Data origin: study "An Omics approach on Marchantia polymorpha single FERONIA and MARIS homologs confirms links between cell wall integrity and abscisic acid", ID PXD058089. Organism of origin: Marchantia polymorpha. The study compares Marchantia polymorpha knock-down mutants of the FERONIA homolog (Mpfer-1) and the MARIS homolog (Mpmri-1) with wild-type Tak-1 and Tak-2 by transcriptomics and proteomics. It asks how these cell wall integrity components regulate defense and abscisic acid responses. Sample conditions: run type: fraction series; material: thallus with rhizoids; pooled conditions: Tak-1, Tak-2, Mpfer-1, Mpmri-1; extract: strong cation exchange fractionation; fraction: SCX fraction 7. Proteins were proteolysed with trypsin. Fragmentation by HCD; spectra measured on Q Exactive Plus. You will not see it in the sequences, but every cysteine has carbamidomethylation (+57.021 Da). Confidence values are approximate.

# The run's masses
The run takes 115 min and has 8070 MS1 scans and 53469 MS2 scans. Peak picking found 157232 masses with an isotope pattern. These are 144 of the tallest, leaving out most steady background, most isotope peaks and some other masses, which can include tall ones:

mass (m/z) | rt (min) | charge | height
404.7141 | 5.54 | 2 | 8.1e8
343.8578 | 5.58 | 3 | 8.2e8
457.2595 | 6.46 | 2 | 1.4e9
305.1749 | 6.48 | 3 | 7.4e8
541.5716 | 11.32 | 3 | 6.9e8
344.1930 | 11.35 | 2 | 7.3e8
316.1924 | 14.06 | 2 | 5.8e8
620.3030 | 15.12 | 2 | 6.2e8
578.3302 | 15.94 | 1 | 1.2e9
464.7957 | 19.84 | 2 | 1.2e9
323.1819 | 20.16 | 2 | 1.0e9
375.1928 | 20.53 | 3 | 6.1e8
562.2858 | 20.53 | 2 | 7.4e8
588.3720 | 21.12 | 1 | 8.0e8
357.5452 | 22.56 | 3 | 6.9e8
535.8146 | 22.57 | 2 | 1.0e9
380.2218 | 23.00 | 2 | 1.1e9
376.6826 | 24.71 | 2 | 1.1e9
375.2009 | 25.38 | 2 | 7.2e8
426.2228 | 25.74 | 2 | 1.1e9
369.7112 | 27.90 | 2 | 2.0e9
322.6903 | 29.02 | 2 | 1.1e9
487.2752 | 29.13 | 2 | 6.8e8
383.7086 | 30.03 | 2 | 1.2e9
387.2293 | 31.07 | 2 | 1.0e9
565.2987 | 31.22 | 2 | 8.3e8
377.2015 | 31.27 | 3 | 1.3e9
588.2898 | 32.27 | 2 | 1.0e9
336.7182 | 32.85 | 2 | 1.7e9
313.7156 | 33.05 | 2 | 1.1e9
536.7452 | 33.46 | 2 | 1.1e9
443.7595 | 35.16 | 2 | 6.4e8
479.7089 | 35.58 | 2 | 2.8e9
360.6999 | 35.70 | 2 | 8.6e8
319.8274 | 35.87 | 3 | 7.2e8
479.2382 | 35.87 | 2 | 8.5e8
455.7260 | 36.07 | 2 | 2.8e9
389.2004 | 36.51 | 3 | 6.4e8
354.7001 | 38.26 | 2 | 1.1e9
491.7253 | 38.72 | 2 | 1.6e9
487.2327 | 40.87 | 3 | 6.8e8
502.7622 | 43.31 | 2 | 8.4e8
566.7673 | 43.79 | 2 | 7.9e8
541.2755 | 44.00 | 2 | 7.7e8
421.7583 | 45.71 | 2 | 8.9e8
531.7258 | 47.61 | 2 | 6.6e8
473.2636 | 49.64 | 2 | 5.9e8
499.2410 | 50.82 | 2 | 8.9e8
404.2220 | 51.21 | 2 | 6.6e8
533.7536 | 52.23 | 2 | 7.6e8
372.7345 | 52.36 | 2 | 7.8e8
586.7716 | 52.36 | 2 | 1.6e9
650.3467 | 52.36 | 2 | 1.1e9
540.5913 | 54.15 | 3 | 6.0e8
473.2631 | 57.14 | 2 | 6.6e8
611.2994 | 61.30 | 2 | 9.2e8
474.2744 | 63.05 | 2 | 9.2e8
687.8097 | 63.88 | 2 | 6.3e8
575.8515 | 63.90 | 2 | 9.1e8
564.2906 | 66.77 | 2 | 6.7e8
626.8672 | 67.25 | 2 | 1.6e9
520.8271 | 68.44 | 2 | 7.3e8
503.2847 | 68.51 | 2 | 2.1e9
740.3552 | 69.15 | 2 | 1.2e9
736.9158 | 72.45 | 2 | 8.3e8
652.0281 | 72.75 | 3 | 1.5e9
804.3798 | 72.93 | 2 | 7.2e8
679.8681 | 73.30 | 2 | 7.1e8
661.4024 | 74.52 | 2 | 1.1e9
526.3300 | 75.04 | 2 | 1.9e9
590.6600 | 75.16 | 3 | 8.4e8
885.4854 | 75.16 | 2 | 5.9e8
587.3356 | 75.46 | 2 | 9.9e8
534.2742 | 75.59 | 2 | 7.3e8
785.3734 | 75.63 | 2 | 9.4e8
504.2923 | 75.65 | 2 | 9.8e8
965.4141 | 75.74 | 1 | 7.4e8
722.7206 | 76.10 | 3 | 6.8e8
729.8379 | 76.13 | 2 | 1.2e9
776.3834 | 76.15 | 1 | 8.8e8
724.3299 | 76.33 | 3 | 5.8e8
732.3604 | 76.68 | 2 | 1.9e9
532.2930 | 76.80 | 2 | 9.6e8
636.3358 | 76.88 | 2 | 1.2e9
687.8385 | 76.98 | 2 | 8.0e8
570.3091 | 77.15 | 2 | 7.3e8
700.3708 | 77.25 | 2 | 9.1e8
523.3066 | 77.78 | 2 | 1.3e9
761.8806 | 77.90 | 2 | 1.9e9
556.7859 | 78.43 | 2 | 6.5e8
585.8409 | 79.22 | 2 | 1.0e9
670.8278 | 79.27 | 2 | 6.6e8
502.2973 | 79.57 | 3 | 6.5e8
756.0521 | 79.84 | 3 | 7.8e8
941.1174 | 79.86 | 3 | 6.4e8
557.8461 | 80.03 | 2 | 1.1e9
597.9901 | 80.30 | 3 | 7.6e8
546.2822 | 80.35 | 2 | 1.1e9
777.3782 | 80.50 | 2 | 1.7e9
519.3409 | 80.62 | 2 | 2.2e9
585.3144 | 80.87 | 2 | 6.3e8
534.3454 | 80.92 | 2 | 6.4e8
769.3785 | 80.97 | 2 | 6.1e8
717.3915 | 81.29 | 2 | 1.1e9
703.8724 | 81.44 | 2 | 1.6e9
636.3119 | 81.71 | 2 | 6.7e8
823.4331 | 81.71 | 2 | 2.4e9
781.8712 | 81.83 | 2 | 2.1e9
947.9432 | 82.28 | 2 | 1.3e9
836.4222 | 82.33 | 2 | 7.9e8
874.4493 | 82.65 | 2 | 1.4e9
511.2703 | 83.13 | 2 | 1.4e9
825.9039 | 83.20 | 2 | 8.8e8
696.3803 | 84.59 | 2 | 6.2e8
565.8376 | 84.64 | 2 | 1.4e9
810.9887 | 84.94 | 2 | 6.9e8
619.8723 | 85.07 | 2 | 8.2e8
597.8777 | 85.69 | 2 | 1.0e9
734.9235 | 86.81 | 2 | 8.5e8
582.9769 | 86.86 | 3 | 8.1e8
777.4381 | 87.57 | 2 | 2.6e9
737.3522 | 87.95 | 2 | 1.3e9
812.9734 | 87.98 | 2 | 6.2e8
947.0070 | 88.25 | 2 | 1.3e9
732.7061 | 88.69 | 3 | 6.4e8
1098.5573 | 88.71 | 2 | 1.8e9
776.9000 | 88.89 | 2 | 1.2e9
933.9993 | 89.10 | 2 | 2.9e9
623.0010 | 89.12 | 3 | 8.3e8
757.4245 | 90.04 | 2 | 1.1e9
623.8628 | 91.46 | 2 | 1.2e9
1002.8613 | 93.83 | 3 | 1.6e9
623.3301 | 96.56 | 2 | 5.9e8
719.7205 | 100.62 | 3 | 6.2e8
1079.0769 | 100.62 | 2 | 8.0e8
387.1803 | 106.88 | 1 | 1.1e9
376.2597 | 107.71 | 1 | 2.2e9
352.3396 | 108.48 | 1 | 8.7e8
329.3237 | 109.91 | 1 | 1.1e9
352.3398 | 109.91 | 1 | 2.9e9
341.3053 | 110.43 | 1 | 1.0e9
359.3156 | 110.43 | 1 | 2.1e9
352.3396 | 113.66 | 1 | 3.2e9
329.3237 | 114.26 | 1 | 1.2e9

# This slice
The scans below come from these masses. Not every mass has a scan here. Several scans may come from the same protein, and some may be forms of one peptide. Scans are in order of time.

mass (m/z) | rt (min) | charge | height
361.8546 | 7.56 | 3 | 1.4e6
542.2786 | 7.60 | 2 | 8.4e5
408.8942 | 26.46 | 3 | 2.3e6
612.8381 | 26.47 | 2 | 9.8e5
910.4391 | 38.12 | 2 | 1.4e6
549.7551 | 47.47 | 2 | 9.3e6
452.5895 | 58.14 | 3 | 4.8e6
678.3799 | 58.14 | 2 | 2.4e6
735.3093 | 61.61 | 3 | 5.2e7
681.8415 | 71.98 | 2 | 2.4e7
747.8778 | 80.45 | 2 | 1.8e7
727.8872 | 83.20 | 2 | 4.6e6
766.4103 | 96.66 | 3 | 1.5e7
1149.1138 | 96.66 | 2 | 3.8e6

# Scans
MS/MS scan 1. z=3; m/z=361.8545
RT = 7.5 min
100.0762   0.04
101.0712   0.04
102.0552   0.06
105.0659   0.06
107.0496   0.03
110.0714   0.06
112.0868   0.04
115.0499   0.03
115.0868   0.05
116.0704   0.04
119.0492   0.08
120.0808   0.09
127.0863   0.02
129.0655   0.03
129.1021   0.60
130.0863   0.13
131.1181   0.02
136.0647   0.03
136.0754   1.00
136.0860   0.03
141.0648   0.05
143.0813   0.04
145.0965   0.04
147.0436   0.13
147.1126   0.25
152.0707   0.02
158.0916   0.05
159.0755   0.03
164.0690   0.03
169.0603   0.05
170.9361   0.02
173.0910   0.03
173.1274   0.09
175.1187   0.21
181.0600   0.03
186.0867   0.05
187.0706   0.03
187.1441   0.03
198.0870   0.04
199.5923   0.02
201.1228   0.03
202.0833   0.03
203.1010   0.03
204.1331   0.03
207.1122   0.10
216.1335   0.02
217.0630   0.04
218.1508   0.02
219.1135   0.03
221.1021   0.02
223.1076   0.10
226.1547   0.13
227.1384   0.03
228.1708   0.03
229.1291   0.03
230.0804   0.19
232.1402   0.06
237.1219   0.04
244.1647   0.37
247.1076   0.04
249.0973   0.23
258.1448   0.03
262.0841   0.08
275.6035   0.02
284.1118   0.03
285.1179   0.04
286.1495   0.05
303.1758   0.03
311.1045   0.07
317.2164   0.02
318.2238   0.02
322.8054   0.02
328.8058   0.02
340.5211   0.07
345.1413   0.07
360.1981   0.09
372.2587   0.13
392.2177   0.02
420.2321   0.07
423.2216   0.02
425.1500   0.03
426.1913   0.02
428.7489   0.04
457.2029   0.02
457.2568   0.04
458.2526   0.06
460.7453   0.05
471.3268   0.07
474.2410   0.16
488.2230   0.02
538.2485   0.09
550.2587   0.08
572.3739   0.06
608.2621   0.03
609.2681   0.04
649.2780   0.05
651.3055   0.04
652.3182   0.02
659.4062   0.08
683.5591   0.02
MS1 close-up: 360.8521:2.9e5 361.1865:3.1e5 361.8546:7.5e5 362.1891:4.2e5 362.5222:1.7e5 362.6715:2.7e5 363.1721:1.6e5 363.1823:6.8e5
Peaks accounted for: 136.0754 imm Y | 129.1021 y1-H2O | 244.1647 y2 | 147.1126 y1 | 372.2587 y3 | 226.1547 y2-H2O | 130.0863 y1-NH3 | 659.4062 y6 | 471.3268 y4 | 340.5211 precursor-CH4SO^3 | 311.1045 b2 | 572.3739 y5 | 460.7453 y8^2 | 247.1076 b2-CH4SO | 428.7489 y8-CH4SO^2 | 425.1500 b3 | 227.1384 y2-NH3
Ranking:
1) YM(+15.99)NSTVKPK [confident]

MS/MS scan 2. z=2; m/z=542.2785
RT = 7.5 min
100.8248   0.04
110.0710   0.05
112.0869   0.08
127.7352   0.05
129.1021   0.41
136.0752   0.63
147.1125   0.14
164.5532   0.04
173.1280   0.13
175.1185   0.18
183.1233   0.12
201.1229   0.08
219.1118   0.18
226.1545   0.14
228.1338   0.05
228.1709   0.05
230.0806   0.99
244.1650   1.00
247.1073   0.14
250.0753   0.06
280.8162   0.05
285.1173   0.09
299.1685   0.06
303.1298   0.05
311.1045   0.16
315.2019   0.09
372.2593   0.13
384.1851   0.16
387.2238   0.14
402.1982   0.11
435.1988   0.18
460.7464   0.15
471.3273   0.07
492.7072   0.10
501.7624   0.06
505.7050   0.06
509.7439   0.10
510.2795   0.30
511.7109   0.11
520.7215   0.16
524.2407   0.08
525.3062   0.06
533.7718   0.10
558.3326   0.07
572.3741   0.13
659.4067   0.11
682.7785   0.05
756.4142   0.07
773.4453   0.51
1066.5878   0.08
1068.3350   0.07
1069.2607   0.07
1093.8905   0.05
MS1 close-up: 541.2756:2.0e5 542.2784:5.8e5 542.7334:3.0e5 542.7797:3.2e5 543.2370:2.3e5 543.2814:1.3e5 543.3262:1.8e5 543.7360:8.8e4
Same neutral mass as scan 1, at another charge and at about the same time. Shared peaks include scan 1's b2, y1, y2, y3, y4, y5, y6 and y8^2.
Peaks accounted for: 244.1650 y2 | 136.0752 imm Y | 773.4453 y7 | 129.1021 y1-H2O | 510.2795 precursor-CH4SO^2 | 311.1045 b2 | 460.7464 y8^2 | 247.1073 b2-CH4SO | 147.1125 y1 | 226.1545 y2-H2O | 387.2238 y7^2 | 372.2593 y3 | 173.1280 int(TV-CO) | 572.3741 y5 | 659.4067 y6 | 402.1982 int(NSTV) | 285.1173 int(NST-H2O) | 201.1229 int(TV) | 471.3273 y4 | 228.1709 int(VK) | 303.1298 int(NST)
Ranking:
1) YM(+15.99)NSTVKPK [confident]

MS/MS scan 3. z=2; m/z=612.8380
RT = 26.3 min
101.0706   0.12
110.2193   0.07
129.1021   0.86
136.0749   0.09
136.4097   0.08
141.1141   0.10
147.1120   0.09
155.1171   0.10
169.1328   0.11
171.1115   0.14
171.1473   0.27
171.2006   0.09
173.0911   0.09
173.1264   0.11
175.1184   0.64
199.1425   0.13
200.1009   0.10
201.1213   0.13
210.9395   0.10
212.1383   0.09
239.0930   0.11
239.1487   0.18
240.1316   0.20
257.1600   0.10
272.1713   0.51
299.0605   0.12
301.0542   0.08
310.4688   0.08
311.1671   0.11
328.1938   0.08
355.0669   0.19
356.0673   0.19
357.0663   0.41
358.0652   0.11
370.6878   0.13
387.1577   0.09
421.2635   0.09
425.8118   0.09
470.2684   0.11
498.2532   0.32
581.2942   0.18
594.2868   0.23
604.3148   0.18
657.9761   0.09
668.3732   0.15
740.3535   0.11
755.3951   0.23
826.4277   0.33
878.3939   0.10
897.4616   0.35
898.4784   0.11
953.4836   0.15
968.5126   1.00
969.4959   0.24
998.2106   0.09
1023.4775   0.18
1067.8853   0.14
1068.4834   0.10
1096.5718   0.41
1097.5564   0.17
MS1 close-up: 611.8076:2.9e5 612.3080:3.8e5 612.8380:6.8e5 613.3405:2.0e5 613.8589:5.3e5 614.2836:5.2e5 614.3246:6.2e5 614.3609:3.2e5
Peaks accounted for: 968.5126 y10 | 175.1184 y1 | 272.1713 y2 | 1096.5718 y11 | 897.4616 y9 | 826.4277 y8 | 755.3951 y7 | 240.1316 b2-NH3 | 239.1487 b2-H2O | 604.3148 precursor-NH3^2 | 668.3732 y6 | 171.1115 int(GL) | 101.0706 imm Q | 311.1671 b3-NH3 | 470.2684 b5 | 257.1600 b2 | 200.1009 int(QA) | 328.1938 b3
Ranking:
1) KQAAASGLPEPR [confident]

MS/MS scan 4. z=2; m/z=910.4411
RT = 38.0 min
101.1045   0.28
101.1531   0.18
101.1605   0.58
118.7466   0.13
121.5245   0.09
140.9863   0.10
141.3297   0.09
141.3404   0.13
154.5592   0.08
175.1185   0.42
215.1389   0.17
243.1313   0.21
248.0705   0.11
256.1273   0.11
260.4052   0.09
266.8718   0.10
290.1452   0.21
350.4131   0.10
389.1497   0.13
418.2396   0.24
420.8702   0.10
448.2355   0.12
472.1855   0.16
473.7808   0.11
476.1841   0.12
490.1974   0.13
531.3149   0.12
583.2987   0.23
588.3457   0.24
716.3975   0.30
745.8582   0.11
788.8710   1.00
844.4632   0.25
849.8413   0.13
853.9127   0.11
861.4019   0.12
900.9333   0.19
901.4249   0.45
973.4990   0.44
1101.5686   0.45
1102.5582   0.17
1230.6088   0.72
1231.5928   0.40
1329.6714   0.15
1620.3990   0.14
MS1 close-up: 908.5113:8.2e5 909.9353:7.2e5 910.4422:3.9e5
Peaks accounted for: 788.8710 y13^2 | 1230.6088 y10 | 1101.5686 y9 | 901.4249 precursor-NH3^2 | 973.4990 y8 | 175.1185 y1 | 716.3975 y6 | 844.4632 y7 | 588.3457 y5 | 418.2396 y3 | 243.1313 b2 | 290.1452 y2 | 900.9333 precursor-H2O^2 | 215.1389 a2 | 472.1855 b4-H2O | 1329.6714 y11 | 490.1974 b4 | 389.1497 int(CVE) | 531.3149 y4 | 248.0705 int(SC)
Ranking:
1) LESCVEQEQQGLKDR via the M+1 peak [confident]

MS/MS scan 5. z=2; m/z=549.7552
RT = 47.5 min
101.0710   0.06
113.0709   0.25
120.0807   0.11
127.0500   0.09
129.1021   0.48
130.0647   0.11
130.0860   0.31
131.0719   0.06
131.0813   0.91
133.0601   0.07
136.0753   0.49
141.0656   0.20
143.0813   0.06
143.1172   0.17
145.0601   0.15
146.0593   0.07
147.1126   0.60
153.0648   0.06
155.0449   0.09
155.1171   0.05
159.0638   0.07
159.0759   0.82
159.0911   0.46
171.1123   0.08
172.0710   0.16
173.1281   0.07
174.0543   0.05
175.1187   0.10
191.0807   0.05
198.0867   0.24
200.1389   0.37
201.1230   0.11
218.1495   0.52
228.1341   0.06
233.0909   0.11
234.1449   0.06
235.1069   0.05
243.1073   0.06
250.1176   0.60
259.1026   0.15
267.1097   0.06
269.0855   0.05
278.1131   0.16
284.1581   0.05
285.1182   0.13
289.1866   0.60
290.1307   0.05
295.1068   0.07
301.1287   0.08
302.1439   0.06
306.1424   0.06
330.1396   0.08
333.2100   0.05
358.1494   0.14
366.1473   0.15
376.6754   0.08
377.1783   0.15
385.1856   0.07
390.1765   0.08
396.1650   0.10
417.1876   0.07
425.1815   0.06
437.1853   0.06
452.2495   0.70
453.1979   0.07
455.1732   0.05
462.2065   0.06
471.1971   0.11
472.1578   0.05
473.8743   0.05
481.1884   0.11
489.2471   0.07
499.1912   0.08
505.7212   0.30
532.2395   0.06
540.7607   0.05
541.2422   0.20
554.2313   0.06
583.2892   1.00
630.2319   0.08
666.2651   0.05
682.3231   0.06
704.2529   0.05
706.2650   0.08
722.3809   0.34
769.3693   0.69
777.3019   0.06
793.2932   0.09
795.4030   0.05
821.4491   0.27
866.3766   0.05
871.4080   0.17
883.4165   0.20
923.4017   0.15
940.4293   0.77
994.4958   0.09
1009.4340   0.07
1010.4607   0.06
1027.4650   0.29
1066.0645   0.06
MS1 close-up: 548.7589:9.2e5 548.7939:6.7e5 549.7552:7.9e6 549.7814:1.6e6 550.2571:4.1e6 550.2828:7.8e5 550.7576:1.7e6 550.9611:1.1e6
Peaks accounted for: 583.2892 y5 | 131.0813 a2 | 159.0759 b2 | 940.4293 y8 | 452.2495 y4 | 769.3693 y6 | 147.1126 y1 | 289.1866 y3 | 218.1495 y2 | 136.0753 imm Y | 129.1021 y1-H2O | 159.0911 imm W | 200.1389 y2-H2O | 130.0860 y1-NH3 | 505.7212 y9-NH3^2 | 1027.4650 y9 | 198.0867 b3-H2O | 541.2422 precursor-NH3^2 | 141.0656 b2-H2O | 883.4165 y7 | 172.0710 int(GN) | 145.0601 int(SG) | 366.1473 int(MYA) | 259.1026 int(SGN) | 923.4017 y8-NH3 | 358.1494 int(GNW) | 201.1230 y2-NH3 | 481.1884 int(WMY) | 127.0500 int(SG-H2O) | 793.2932 b7-NH3 | 376.6754 y6-NH3^2 | 301.1287 int(NW) | 499.1912 b5-NH3 | 330.1396 b4 | 630.2319 b6-NH3 | 385.1856 y6^2 | 462.2065 y8-NH3^2 | 437.1853 int(MYAA) | 302.1439 a4 | 143.0813 int(AA) | 306.1424 int(YAA) | 235.1069 int(YA) | 866.3766 y7-NH3
Ranking:
1) ASGNWMYAAK [confident]
Probable co-eluting peptide: NYVFNQVSK, 2+, precursor 549.78. Ions: 234.1449 y2 | 278.1131 b2 | 333.2100 y3 | 377.1783 b3 | 722.3809 y6 | 821.4491 y7

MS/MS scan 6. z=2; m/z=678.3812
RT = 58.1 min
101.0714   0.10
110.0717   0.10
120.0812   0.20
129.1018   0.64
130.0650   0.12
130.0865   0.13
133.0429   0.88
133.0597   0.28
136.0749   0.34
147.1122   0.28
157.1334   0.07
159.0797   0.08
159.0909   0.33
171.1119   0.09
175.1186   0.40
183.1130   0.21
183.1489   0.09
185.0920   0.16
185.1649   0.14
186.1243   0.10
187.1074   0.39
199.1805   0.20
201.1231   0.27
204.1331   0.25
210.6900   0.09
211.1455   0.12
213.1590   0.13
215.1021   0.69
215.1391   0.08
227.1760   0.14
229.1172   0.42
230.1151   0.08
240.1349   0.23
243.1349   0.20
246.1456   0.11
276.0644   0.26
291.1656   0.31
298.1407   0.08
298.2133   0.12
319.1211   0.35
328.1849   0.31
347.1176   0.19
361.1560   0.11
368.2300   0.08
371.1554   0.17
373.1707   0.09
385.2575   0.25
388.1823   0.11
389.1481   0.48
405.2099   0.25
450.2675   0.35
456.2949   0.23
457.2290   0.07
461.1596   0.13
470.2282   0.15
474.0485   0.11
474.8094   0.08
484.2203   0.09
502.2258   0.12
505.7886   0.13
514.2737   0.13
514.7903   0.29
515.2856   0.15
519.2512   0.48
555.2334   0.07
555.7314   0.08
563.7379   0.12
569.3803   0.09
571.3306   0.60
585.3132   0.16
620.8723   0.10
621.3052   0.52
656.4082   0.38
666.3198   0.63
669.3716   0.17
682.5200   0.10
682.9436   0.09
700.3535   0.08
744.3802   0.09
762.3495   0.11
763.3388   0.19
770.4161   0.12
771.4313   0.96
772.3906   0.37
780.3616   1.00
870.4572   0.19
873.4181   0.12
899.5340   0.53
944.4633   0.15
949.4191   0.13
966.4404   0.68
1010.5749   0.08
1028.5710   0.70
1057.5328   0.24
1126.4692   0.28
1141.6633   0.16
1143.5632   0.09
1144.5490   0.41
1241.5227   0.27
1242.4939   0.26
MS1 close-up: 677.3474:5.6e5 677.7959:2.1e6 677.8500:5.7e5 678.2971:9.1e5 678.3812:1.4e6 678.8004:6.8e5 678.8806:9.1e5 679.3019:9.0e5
Peaks accounted for: 771.4313 y7 | 1028.5710 y9 | 215.1021 b2 | 571.3306 y10^2 | 899.5340 y8 | 175.1186 y1 | 187.1074 a2 | 656.4082 y6 | 450.2675 y8^2 | 328.1849 b3 | 514.7903 y9^2 | 385.2575 y3 | 456.2949 y4 | 669.3716 precursor-H2O^2 | 1141.6633 y10 | 585.3132 b5 | 505.7886 y9-H2O^2 | 620.8723 y11^2 | 373.1707 int(EKD) | 569.3803 y5 | 368.2300 y3-NH3 | 700.3535 b6 | 1010.5749 y9-H2O | 457.2290 b4
Ranking:
1) DVIEKDSLAPIR [confident]

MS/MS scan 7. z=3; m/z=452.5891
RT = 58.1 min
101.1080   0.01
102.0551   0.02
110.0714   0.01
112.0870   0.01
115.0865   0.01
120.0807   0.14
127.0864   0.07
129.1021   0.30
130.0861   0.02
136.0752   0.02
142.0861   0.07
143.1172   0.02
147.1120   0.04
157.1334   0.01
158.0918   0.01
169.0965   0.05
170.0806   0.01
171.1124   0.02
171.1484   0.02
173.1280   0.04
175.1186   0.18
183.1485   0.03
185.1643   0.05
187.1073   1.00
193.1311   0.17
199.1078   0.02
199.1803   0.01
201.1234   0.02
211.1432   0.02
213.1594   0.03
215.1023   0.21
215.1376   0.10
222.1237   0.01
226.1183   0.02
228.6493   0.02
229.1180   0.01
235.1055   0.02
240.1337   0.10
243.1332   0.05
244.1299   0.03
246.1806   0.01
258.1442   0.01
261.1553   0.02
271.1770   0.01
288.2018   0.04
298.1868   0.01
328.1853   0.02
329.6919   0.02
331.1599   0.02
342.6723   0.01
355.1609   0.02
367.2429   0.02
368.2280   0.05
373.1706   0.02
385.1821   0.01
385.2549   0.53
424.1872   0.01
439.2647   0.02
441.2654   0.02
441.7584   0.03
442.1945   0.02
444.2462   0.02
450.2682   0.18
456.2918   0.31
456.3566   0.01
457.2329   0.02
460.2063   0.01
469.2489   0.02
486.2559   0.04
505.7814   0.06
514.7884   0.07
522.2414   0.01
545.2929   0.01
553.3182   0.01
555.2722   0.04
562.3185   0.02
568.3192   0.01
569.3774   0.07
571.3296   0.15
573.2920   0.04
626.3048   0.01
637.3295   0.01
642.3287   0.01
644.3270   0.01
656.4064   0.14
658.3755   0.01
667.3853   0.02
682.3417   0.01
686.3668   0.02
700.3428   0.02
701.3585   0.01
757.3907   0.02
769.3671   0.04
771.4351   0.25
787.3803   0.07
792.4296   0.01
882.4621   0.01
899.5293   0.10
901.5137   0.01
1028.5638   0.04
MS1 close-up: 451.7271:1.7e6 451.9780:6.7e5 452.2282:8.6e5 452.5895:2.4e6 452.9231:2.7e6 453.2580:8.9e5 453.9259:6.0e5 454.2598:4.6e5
The same neutral mass as scan 6, in a different charge state and at about the same time. Shared peaks include that scan's y5, y6, y7, y8, y8^2, y9, y9^2 and y10^2.
Peaks accounted for: 187.1073 a2 | 385.2549 y3 | 456.2918 y4 | 771.4351 y7 | 215.1023 b2 | 450.2682 y8^2 | 175.1186 y1 | 193.1311 y3^2 | 571.3296 y10^2 | 656.4064 y6 | 240.1337 int(EK-H2O) | 899.5293 y8 | 215.1376 int(IE-CO) | 787.3803 b7 | 514.7884 y9^2 | 569.3774 y5 | 505.7814 y9-H2O^2 | 243.1332 int(IE) | 368.2280 y3-NH3 | 185.1643 int(VI-CO) | 169.0965 int(AP) | 288.2018 y2 | 769.3671 b7-H2O | 173.1280 int(SL-CO) | 486.2559 b9^2 | 1028.5638 y9 | 441.7584 y8-NH3^2 | 183.1485 int(PI-CO) | 213.1594 int(VI) | 244.1299 int(KD) | 444.2462 int(KDSL) | 355.1609 int(EKD-H2O) | 201.1234 int(SL) | 211.1432 int(PI) | 328.1853 b3 | 367.2429 y3-H2O | 439.2647 y4-NH3 | 228.6493 y4^2 | 441.2654 y8-H2O^2 | 373.1706 int(EKD) | 331.1599 int(KDS) | 102.0551 imm E | 700.3428 b6 | 457.2329 b4 | 258.1442 int(EK) | 882.4621 b8-H2O | 158.0918 y1-NH3 | 460.2063 int(EKDS) | 682.3417 b6-H2O | 112.0870 imm R-NH3 | 101.1080 imm K | 271.1770 y2-NH3
Ranking:
1) DVIEKDSLAPIR [confident]

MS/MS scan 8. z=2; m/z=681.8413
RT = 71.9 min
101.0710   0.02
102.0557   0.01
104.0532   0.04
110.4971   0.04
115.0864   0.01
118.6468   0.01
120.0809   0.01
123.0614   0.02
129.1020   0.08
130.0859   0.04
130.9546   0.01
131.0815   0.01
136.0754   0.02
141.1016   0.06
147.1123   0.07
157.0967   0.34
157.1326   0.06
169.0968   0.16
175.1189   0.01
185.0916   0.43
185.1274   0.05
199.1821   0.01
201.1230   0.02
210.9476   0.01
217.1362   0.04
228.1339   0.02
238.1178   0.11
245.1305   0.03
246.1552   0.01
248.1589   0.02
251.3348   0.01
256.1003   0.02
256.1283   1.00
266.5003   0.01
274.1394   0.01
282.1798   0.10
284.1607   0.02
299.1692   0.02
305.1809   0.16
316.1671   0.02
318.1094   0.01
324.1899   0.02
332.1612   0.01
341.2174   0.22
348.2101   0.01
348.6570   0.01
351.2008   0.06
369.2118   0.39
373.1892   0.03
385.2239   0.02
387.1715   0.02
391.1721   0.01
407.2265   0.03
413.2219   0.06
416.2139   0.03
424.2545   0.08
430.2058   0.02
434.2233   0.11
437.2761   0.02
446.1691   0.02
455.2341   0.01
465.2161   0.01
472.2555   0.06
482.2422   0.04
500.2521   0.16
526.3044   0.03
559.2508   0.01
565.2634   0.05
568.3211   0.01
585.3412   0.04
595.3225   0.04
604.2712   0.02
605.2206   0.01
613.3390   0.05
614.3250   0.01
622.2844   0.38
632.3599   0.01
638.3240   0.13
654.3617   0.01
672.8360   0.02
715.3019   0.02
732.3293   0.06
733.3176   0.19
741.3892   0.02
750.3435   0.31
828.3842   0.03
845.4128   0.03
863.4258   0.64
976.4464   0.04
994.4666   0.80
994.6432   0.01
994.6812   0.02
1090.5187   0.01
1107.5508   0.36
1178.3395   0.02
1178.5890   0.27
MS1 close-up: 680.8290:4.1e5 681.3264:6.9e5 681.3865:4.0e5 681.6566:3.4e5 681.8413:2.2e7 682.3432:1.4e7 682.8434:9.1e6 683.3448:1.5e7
Peaks accounted for: 256.1283 b3 | 994.4666 y9 | 863.4258 y8 | 185.0916 b2 | 369.2118 b4 | 622.2844 y6 | 1107.5508 y10 | 157.0967 a2 | 750.3435 y7 | 1178.5890 y11 | 341.2174 a4 | 733.3176 y7-NH3 | 169.0968 int(PA) | 500.2521 b5 | 305.1809 y3 | 638.3240 y12^2 | 434.2233 y4 | 238.1178 b3-H2O | 282.1798 int(PAL) | 129.1020 y1-H2O | 147.1123 y1 | 141.1016 int(PA-CO) | 351.2008 b4-H2O | 413.2219 int(PALM) | 732.3293 y7-H2O | 157.1326 int(AL-CO) | 472.2555 a5 | 613.3390 b6 | 565.2634 y5 | 185.1274 int(AL) | 130.0859 y1-NH3 | 104.0532 imm M | 482.2422 b5-H2O | 585.3412 a6 | 217.1362 int(LM-CO) | 595.3225 b6-H2O | 245.1305 int(LM) | 845.4128 y8-H2O | 416.2139 y4-H2O | 526.3044 int(PALML) | 373.1892 int(MLQ) | 316.1671 int(ALM) | 741.3892 b7 | 248.1589 y2 | 604.2712 y6-H2O | 672.8360 precursor-H2O^2 | 101.0710 imm Q | 299.1692 int(LQG) | 446.1691 int(QGME) | 228.1339 a3 | 1090.5187 y10-NH3 | 318.1094 int(GME) | 654.3617 int(PALMLQ) | 102.0557 imm E
Ranking:
1) SPALMLQGMEGTK [confident]

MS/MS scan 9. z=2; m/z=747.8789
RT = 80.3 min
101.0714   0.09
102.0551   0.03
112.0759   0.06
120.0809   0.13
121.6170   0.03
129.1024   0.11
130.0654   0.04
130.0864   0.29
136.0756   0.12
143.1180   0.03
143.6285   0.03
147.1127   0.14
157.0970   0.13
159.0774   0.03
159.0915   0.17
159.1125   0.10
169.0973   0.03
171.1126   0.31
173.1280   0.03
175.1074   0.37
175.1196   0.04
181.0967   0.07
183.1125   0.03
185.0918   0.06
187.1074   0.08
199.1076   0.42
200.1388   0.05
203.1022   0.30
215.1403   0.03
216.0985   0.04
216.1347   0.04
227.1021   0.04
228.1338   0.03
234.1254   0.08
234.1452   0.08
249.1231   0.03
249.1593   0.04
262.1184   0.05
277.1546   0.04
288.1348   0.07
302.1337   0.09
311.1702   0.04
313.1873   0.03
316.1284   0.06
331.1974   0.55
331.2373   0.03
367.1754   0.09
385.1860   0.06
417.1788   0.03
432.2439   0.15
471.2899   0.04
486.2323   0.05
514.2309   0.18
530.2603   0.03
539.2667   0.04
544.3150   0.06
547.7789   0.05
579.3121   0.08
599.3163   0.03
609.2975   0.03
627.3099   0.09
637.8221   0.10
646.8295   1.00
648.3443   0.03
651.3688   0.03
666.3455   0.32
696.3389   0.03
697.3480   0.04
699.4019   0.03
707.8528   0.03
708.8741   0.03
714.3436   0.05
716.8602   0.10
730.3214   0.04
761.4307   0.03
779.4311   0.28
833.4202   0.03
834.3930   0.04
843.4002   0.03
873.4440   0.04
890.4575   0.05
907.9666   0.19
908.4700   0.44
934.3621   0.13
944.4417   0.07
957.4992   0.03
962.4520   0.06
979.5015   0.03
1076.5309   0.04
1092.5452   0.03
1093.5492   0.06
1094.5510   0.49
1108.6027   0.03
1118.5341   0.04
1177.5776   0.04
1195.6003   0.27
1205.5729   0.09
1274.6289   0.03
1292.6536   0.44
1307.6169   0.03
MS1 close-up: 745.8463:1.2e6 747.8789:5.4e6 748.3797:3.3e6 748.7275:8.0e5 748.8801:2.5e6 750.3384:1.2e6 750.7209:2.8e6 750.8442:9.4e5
Peaks accounted for: 646.8295 y11^2 | 331.1974 y3 | 1094.5510 y9 | 1292.6536 y11 | 908.4700 y8 | 199.1076 int(TP) | 175.1074 a2 | 666.3455 y6 | 171.1126 int(TP-CO) | 203.1022 b2 | 130.0864 y1-NH3 | 779.4311 y7 | 1195.6003 y10 | 514.2309 int(PTWE) | 159.0915 imm W | 432.2439 y4 | 147.1127 y1 | 120.0809 imm F | 129.1024 y1-H2O | 637.8221 y11-H2O^2 | 627.3099 int(PTWEL) | 367.1754 int(PTW-H2O) | 579.3121 y5 | 234.1452 y2 | 181.0967 int(TP-H2O) | 288.1348 int(TW) | 316.1284 int(WE) | 185.0918 b2-H2O | 385.1860 int(PTW) | 547.7789 y9^2 | 486.2323 int(TPTW) | 714.3436 int(PTWELS) | 890.4575 y8-H2O | 539.2667 y9-NH3^2 | 697.3480 y12^2 | 1177.5776 y10-H2O | 216.1347 y2-H2O | 1076.5309 y9-H2O | 1274.6289 y11-H2O | 102.0551 imm E | 530.2603 int(TWEL) | 313.1873 y3-H2O | 249.1231 int(FT) | 417.1788 int(TWE)
Ranking:
1) TTPTWELSFTPSK [confident]

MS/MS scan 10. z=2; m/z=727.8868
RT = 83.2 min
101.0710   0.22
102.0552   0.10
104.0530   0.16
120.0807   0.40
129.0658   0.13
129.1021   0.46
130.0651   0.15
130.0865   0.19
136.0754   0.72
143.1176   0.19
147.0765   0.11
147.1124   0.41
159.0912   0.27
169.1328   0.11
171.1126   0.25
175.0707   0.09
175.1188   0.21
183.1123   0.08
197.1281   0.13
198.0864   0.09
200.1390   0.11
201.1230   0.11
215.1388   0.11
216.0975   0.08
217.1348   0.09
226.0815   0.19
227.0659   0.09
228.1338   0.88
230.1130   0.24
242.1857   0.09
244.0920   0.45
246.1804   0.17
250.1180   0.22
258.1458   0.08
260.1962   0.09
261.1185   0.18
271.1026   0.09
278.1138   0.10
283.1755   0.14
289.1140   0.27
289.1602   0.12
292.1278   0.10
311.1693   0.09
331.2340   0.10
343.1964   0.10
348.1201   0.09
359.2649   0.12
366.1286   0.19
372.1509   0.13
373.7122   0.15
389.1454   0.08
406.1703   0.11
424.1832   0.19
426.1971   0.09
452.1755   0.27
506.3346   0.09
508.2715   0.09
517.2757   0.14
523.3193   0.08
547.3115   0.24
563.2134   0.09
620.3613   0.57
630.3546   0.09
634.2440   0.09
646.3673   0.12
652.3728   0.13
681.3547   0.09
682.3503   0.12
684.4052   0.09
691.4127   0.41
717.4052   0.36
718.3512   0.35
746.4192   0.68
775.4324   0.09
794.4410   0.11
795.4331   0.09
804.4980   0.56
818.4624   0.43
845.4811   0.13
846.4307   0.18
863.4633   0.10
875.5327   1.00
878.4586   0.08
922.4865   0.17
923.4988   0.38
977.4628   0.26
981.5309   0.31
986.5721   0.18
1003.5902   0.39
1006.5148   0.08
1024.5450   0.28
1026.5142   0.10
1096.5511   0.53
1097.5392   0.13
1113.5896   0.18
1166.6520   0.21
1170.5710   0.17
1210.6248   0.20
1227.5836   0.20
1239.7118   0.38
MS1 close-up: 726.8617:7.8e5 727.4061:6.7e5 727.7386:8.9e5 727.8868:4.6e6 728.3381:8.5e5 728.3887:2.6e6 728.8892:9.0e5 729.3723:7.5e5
Peaks accounted for: 875.5327 y8 | 136.0754 imm Y | 804.4980 y7 | 129.1021 y1-H2O | 691.4127 y6 | 147.1124 y1 | 120.0807 imm F | 1003.5902 y9 | 289.1140 b3 | 452.1755 b4 | 101.0710 imm Q | 1166.6520 y10 | 130.0865 y1-NH3 | 424.1832 a4 | 261.1185 a3 | 986.5721 y9-NH3 | 246.1804 y2 | 359.2649 y3 | 406.1703 int(NYQ) | 147.0765 a2 | 634.2440 b6-NH3 | 175.0707 b2 | 506.3346 y4 | 271.1026 b3-H2O | 563.2134 b5-NH3
Ranking:
1) SSNYQALANFIVK [confident]

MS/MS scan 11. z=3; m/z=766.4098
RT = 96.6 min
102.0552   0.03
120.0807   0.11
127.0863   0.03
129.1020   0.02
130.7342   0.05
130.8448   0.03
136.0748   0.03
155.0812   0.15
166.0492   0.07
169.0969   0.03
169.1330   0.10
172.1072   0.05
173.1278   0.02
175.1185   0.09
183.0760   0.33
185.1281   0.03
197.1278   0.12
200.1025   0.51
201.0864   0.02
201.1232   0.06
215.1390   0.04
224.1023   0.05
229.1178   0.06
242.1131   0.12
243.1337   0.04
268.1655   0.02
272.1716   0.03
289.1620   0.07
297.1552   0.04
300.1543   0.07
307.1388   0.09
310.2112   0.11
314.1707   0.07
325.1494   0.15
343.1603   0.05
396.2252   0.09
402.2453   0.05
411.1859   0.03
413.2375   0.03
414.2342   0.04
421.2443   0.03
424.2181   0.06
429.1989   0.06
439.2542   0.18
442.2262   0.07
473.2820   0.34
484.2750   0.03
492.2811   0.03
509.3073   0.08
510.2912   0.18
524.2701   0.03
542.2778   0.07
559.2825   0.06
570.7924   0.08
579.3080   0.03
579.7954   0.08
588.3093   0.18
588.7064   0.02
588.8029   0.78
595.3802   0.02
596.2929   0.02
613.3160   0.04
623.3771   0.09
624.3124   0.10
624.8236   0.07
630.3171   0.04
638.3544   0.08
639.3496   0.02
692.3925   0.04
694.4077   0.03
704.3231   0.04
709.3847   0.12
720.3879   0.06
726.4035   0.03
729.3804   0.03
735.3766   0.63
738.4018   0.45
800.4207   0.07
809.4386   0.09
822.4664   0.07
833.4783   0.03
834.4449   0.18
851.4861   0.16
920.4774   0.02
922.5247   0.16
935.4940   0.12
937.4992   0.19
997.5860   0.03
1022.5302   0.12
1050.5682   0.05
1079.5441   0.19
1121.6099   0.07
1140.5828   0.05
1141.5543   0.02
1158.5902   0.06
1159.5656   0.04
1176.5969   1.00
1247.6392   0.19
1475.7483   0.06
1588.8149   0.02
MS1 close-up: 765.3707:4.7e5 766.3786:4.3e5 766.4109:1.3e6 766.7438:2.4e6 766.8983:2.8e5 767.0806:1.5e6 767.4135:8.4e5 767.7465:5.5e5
Peaks accounted for: 1176.5969 y11 | 588.8029 y11^2 | 735.3766 y6 | 200.1025 b2 | 473.2820 y4 | 183.0760 b2-NH3 | 1079.5441 y10 | 937.4992 b9 | 1247.6392 y12 | 834.4449 y7 | 510.2912 int(PVLEA) | 588.3093 y5 | 439.2542 int(PVLE) | 155.0812 int(PG) | 242.1131 int(PGS) | 935.4940 y8 | 197.1278 int(PV) | 709.3847 b7 | 1022.5302 y9 | 310.2112 int(PVL) | 120.0807 imm F | 169.1330 int(PV-CO) | 623.3771 int(PVLEAL) | 175.1185 y1 | 396.2252 b4 | 579.7954 y11-H2O^2 | 509.3073 b5 | 638.3544 b6 | 822.4664 b8 | 300.1543 int(ALD) | 1121.6099 b11 | 442.2262 int(PGSTV) | 289.1620 y2 | 314.1707 int(LEA) | 1475.7483 y14 | 229.1178 int(LD) | 201.1232 int(TV) | 429.1989 int(EALD) | 1158.5902 y11-H2O | 224.1023 int(PGS-H2O) | 172.1072 a2 | 343.1603 int(PGST) | 402.2453 y3 | 243.1337 int(LE) | 215.1390 int(LE-CO) | 297.1552 b3 | 1159.5656 y11-NH3 | 413.2375 int(VLEA) | 492.2811 b5-NH3 | 185.1281 int(AL) | 127.0863 int(PG-CO) | 102.0552 imm E | 169.0969 int(AP) | 920.4774 b9-NH3 | 173.1278 int(TV-CO) | 1588.8149 y15 | 201.0864 int(EA)
Ranking:
1) AQPVLEALDIAPGSTVFDALNR [confident]

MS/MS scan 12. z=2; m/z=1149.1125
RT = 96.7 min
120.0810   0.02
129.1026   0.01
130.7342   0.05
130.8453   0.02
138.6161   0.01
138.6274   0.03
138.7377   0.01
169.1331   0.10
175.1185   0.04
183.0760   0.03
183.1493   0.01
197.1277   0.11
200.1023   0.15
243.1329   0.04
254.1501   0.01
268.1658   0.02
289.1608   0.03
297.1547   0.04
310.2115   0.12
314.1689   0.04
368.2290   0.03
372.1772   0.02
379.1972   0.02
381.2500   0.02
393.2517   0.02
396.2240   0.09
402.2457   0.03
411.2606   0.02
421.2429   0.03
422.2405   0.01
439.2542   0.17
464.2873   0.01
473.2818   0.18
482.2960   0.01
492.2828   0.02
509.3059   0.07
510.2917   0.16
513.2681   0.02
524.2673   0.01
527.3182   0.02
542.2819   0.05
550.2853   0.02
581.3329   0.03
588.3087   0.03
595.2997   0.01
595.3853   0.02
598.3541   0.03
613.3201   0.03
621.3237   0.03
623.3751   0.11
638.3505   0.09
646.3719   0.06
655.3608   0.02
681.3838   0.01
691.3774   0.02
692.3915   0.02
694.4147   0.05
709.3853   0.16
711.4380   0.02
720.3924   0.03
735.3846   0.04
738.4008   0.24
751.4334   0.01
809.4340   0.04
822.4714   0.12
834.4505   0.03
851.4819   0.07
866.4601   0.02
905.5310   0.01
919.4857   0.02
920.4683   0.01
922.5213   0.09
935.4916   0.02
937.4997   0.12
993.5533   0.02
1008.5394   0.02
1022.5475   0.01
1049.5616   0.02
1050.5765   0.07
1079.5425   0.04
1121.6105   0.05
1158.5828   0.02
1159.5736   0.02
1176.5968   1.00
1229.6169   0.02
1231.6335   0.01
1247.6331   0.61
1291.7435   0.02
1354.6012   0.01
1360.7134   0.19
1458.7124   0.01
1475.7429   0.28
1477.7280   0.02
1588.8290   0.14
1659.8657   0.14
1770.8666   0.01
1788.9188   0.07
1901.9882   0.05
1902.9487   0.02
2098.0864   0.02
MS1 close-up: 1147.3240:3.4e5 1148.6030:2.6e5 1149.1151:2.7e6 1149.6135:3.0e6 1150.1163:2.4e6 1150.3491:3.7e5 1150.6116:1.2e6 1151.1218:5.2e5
Same neutral mass as scan 11, at another charge and at about the same time. Shared peaks include scan 11's y5, y7, y8, y10, y11, y12, y14 and y15.
Peaks accounted for: 1176.5968 y11 | 1247.6331 y12 | 1475.7429 y14 | 1360.7134 y13 | 473.2818 y4 | 439.2542 int(PVLE) | 510.2917 int(PVLEA) | 709.3853 b7 | 200.1023 b2 | 1659.8657 y16 | 1588.8290 y15 | 937.4997 b9 | 822.4714 b8 | 310.2115 int(PVL) | 197.1277 int(PV) | 623.3751 int(PVLEAL) | 169.1331 int(PV-CO) | 638.3505 b6 | 396.2240 b4 | 509.3059 b5 | 1050.5765 b10 | 1788.9188 y17 | 1901.9882 y18 | 1121.6105 b11 | 175.1185 y1 | 314.1689 int(LEA) | 297.1547 b3 | 1079.5425 y10 | 243.1329 int(LE) | 289.1608 y2 | 588.3087 y5 | 621.3237 b6-NH3 | 183.0760 b2-NH3 | 368.2290 a4 | 402.2457 y3 | 834.4505 y7 | 492.2828 b5-NH3 | 1229.6169 y12-H2O | 691.3774 b7-H2O | 935.4916 y8 | 1159.5736 y11-NH3 | 1158.5828 y11-H2O | 919.4857 b9-H2O | 1049.5616 y20^2 | 379.1972 b4-NH3 | 120.0810 imm F | 920.4683 b9-NH3 | 1458.7124 y14-NH3
Ranking:
1) AQPVLEALDIAPGSTVFDALNR [confident]

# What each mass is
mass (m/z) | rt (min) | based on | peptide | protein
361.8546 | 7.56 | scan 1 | YM(+15.99)NSTVKPK | phosphoribosylformylglycinamidine synthase (A0A176W4C9)
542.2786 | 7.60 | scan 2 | YM(+15.99)NSTVKPK | phosphoribosylformylglycinamidine synthase (A0A176W4C9)
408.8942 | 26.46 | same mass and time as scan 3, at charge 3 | KQAAASGLPEPR | phosphoribosylformylglycinamidine synthase (A0A176W4C9)
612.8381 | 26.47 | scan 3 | KQAAASGLPEPR | phosphoribosylformylglycinamidine synthase (A0A176W4C9)
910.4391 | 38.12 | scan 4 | LESCVEQEQQGLKDR via the M+1 peak | phosphoribosylformylglycinamidine synthase (A0A176W4C9)
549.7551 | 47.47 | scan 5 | ASGNWMYAAK | phosphoribosylformylglycinamidine synthase (A0A176W4C9)
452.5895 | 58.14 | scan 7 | DVIEKDSLAPIR | phosphoribosylformylglycinamidine synthase (A0A176W4C9)
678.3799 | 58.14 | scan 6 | DVIEKDSLAPIR | phosphoribosylformylglycinamidine synthase (A0A176W4C9)
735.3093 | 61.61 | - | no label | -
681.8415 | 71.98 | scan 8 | SPALMLQGMEGTK | phosphoribosylformylglycinamidine synthase (A0A176W4C9)
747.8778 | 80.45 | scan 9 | TTPTWELSFTPSK | phosphoribosylformylglycinamidine synthase (A0A176W4C9)
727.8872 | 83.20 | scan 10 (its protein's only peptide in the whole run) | SSNYQALANFIVK | DUF676 domain-containing protein (A0A176VSU3) (rests on one peptide)
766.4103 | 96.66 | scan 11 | AQPVLEALDIAPGSTVFDALNR | phosphoribosylformylglycinamidine synthase (A0A176W4C9)
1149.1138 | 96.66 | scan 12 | AQPVLEALDIAPGSTVFDALNR | phosphoribosylformylglycinamidine synthase (A0A176W4C9)

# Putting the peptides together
- Scans 1, 2, 3, 4, 5, 6, 7, 8, 9, 11 and 12: 8 peptides of phosphoribosylformylglycinamidine synthase (AXG93_2015s1190, A0A176W4C9). These scans cover residues 717-728, 752-773, 870-879, 1130-1157, 1162-1170, 1316-1328 and 1349-1360 of its 1440 residues.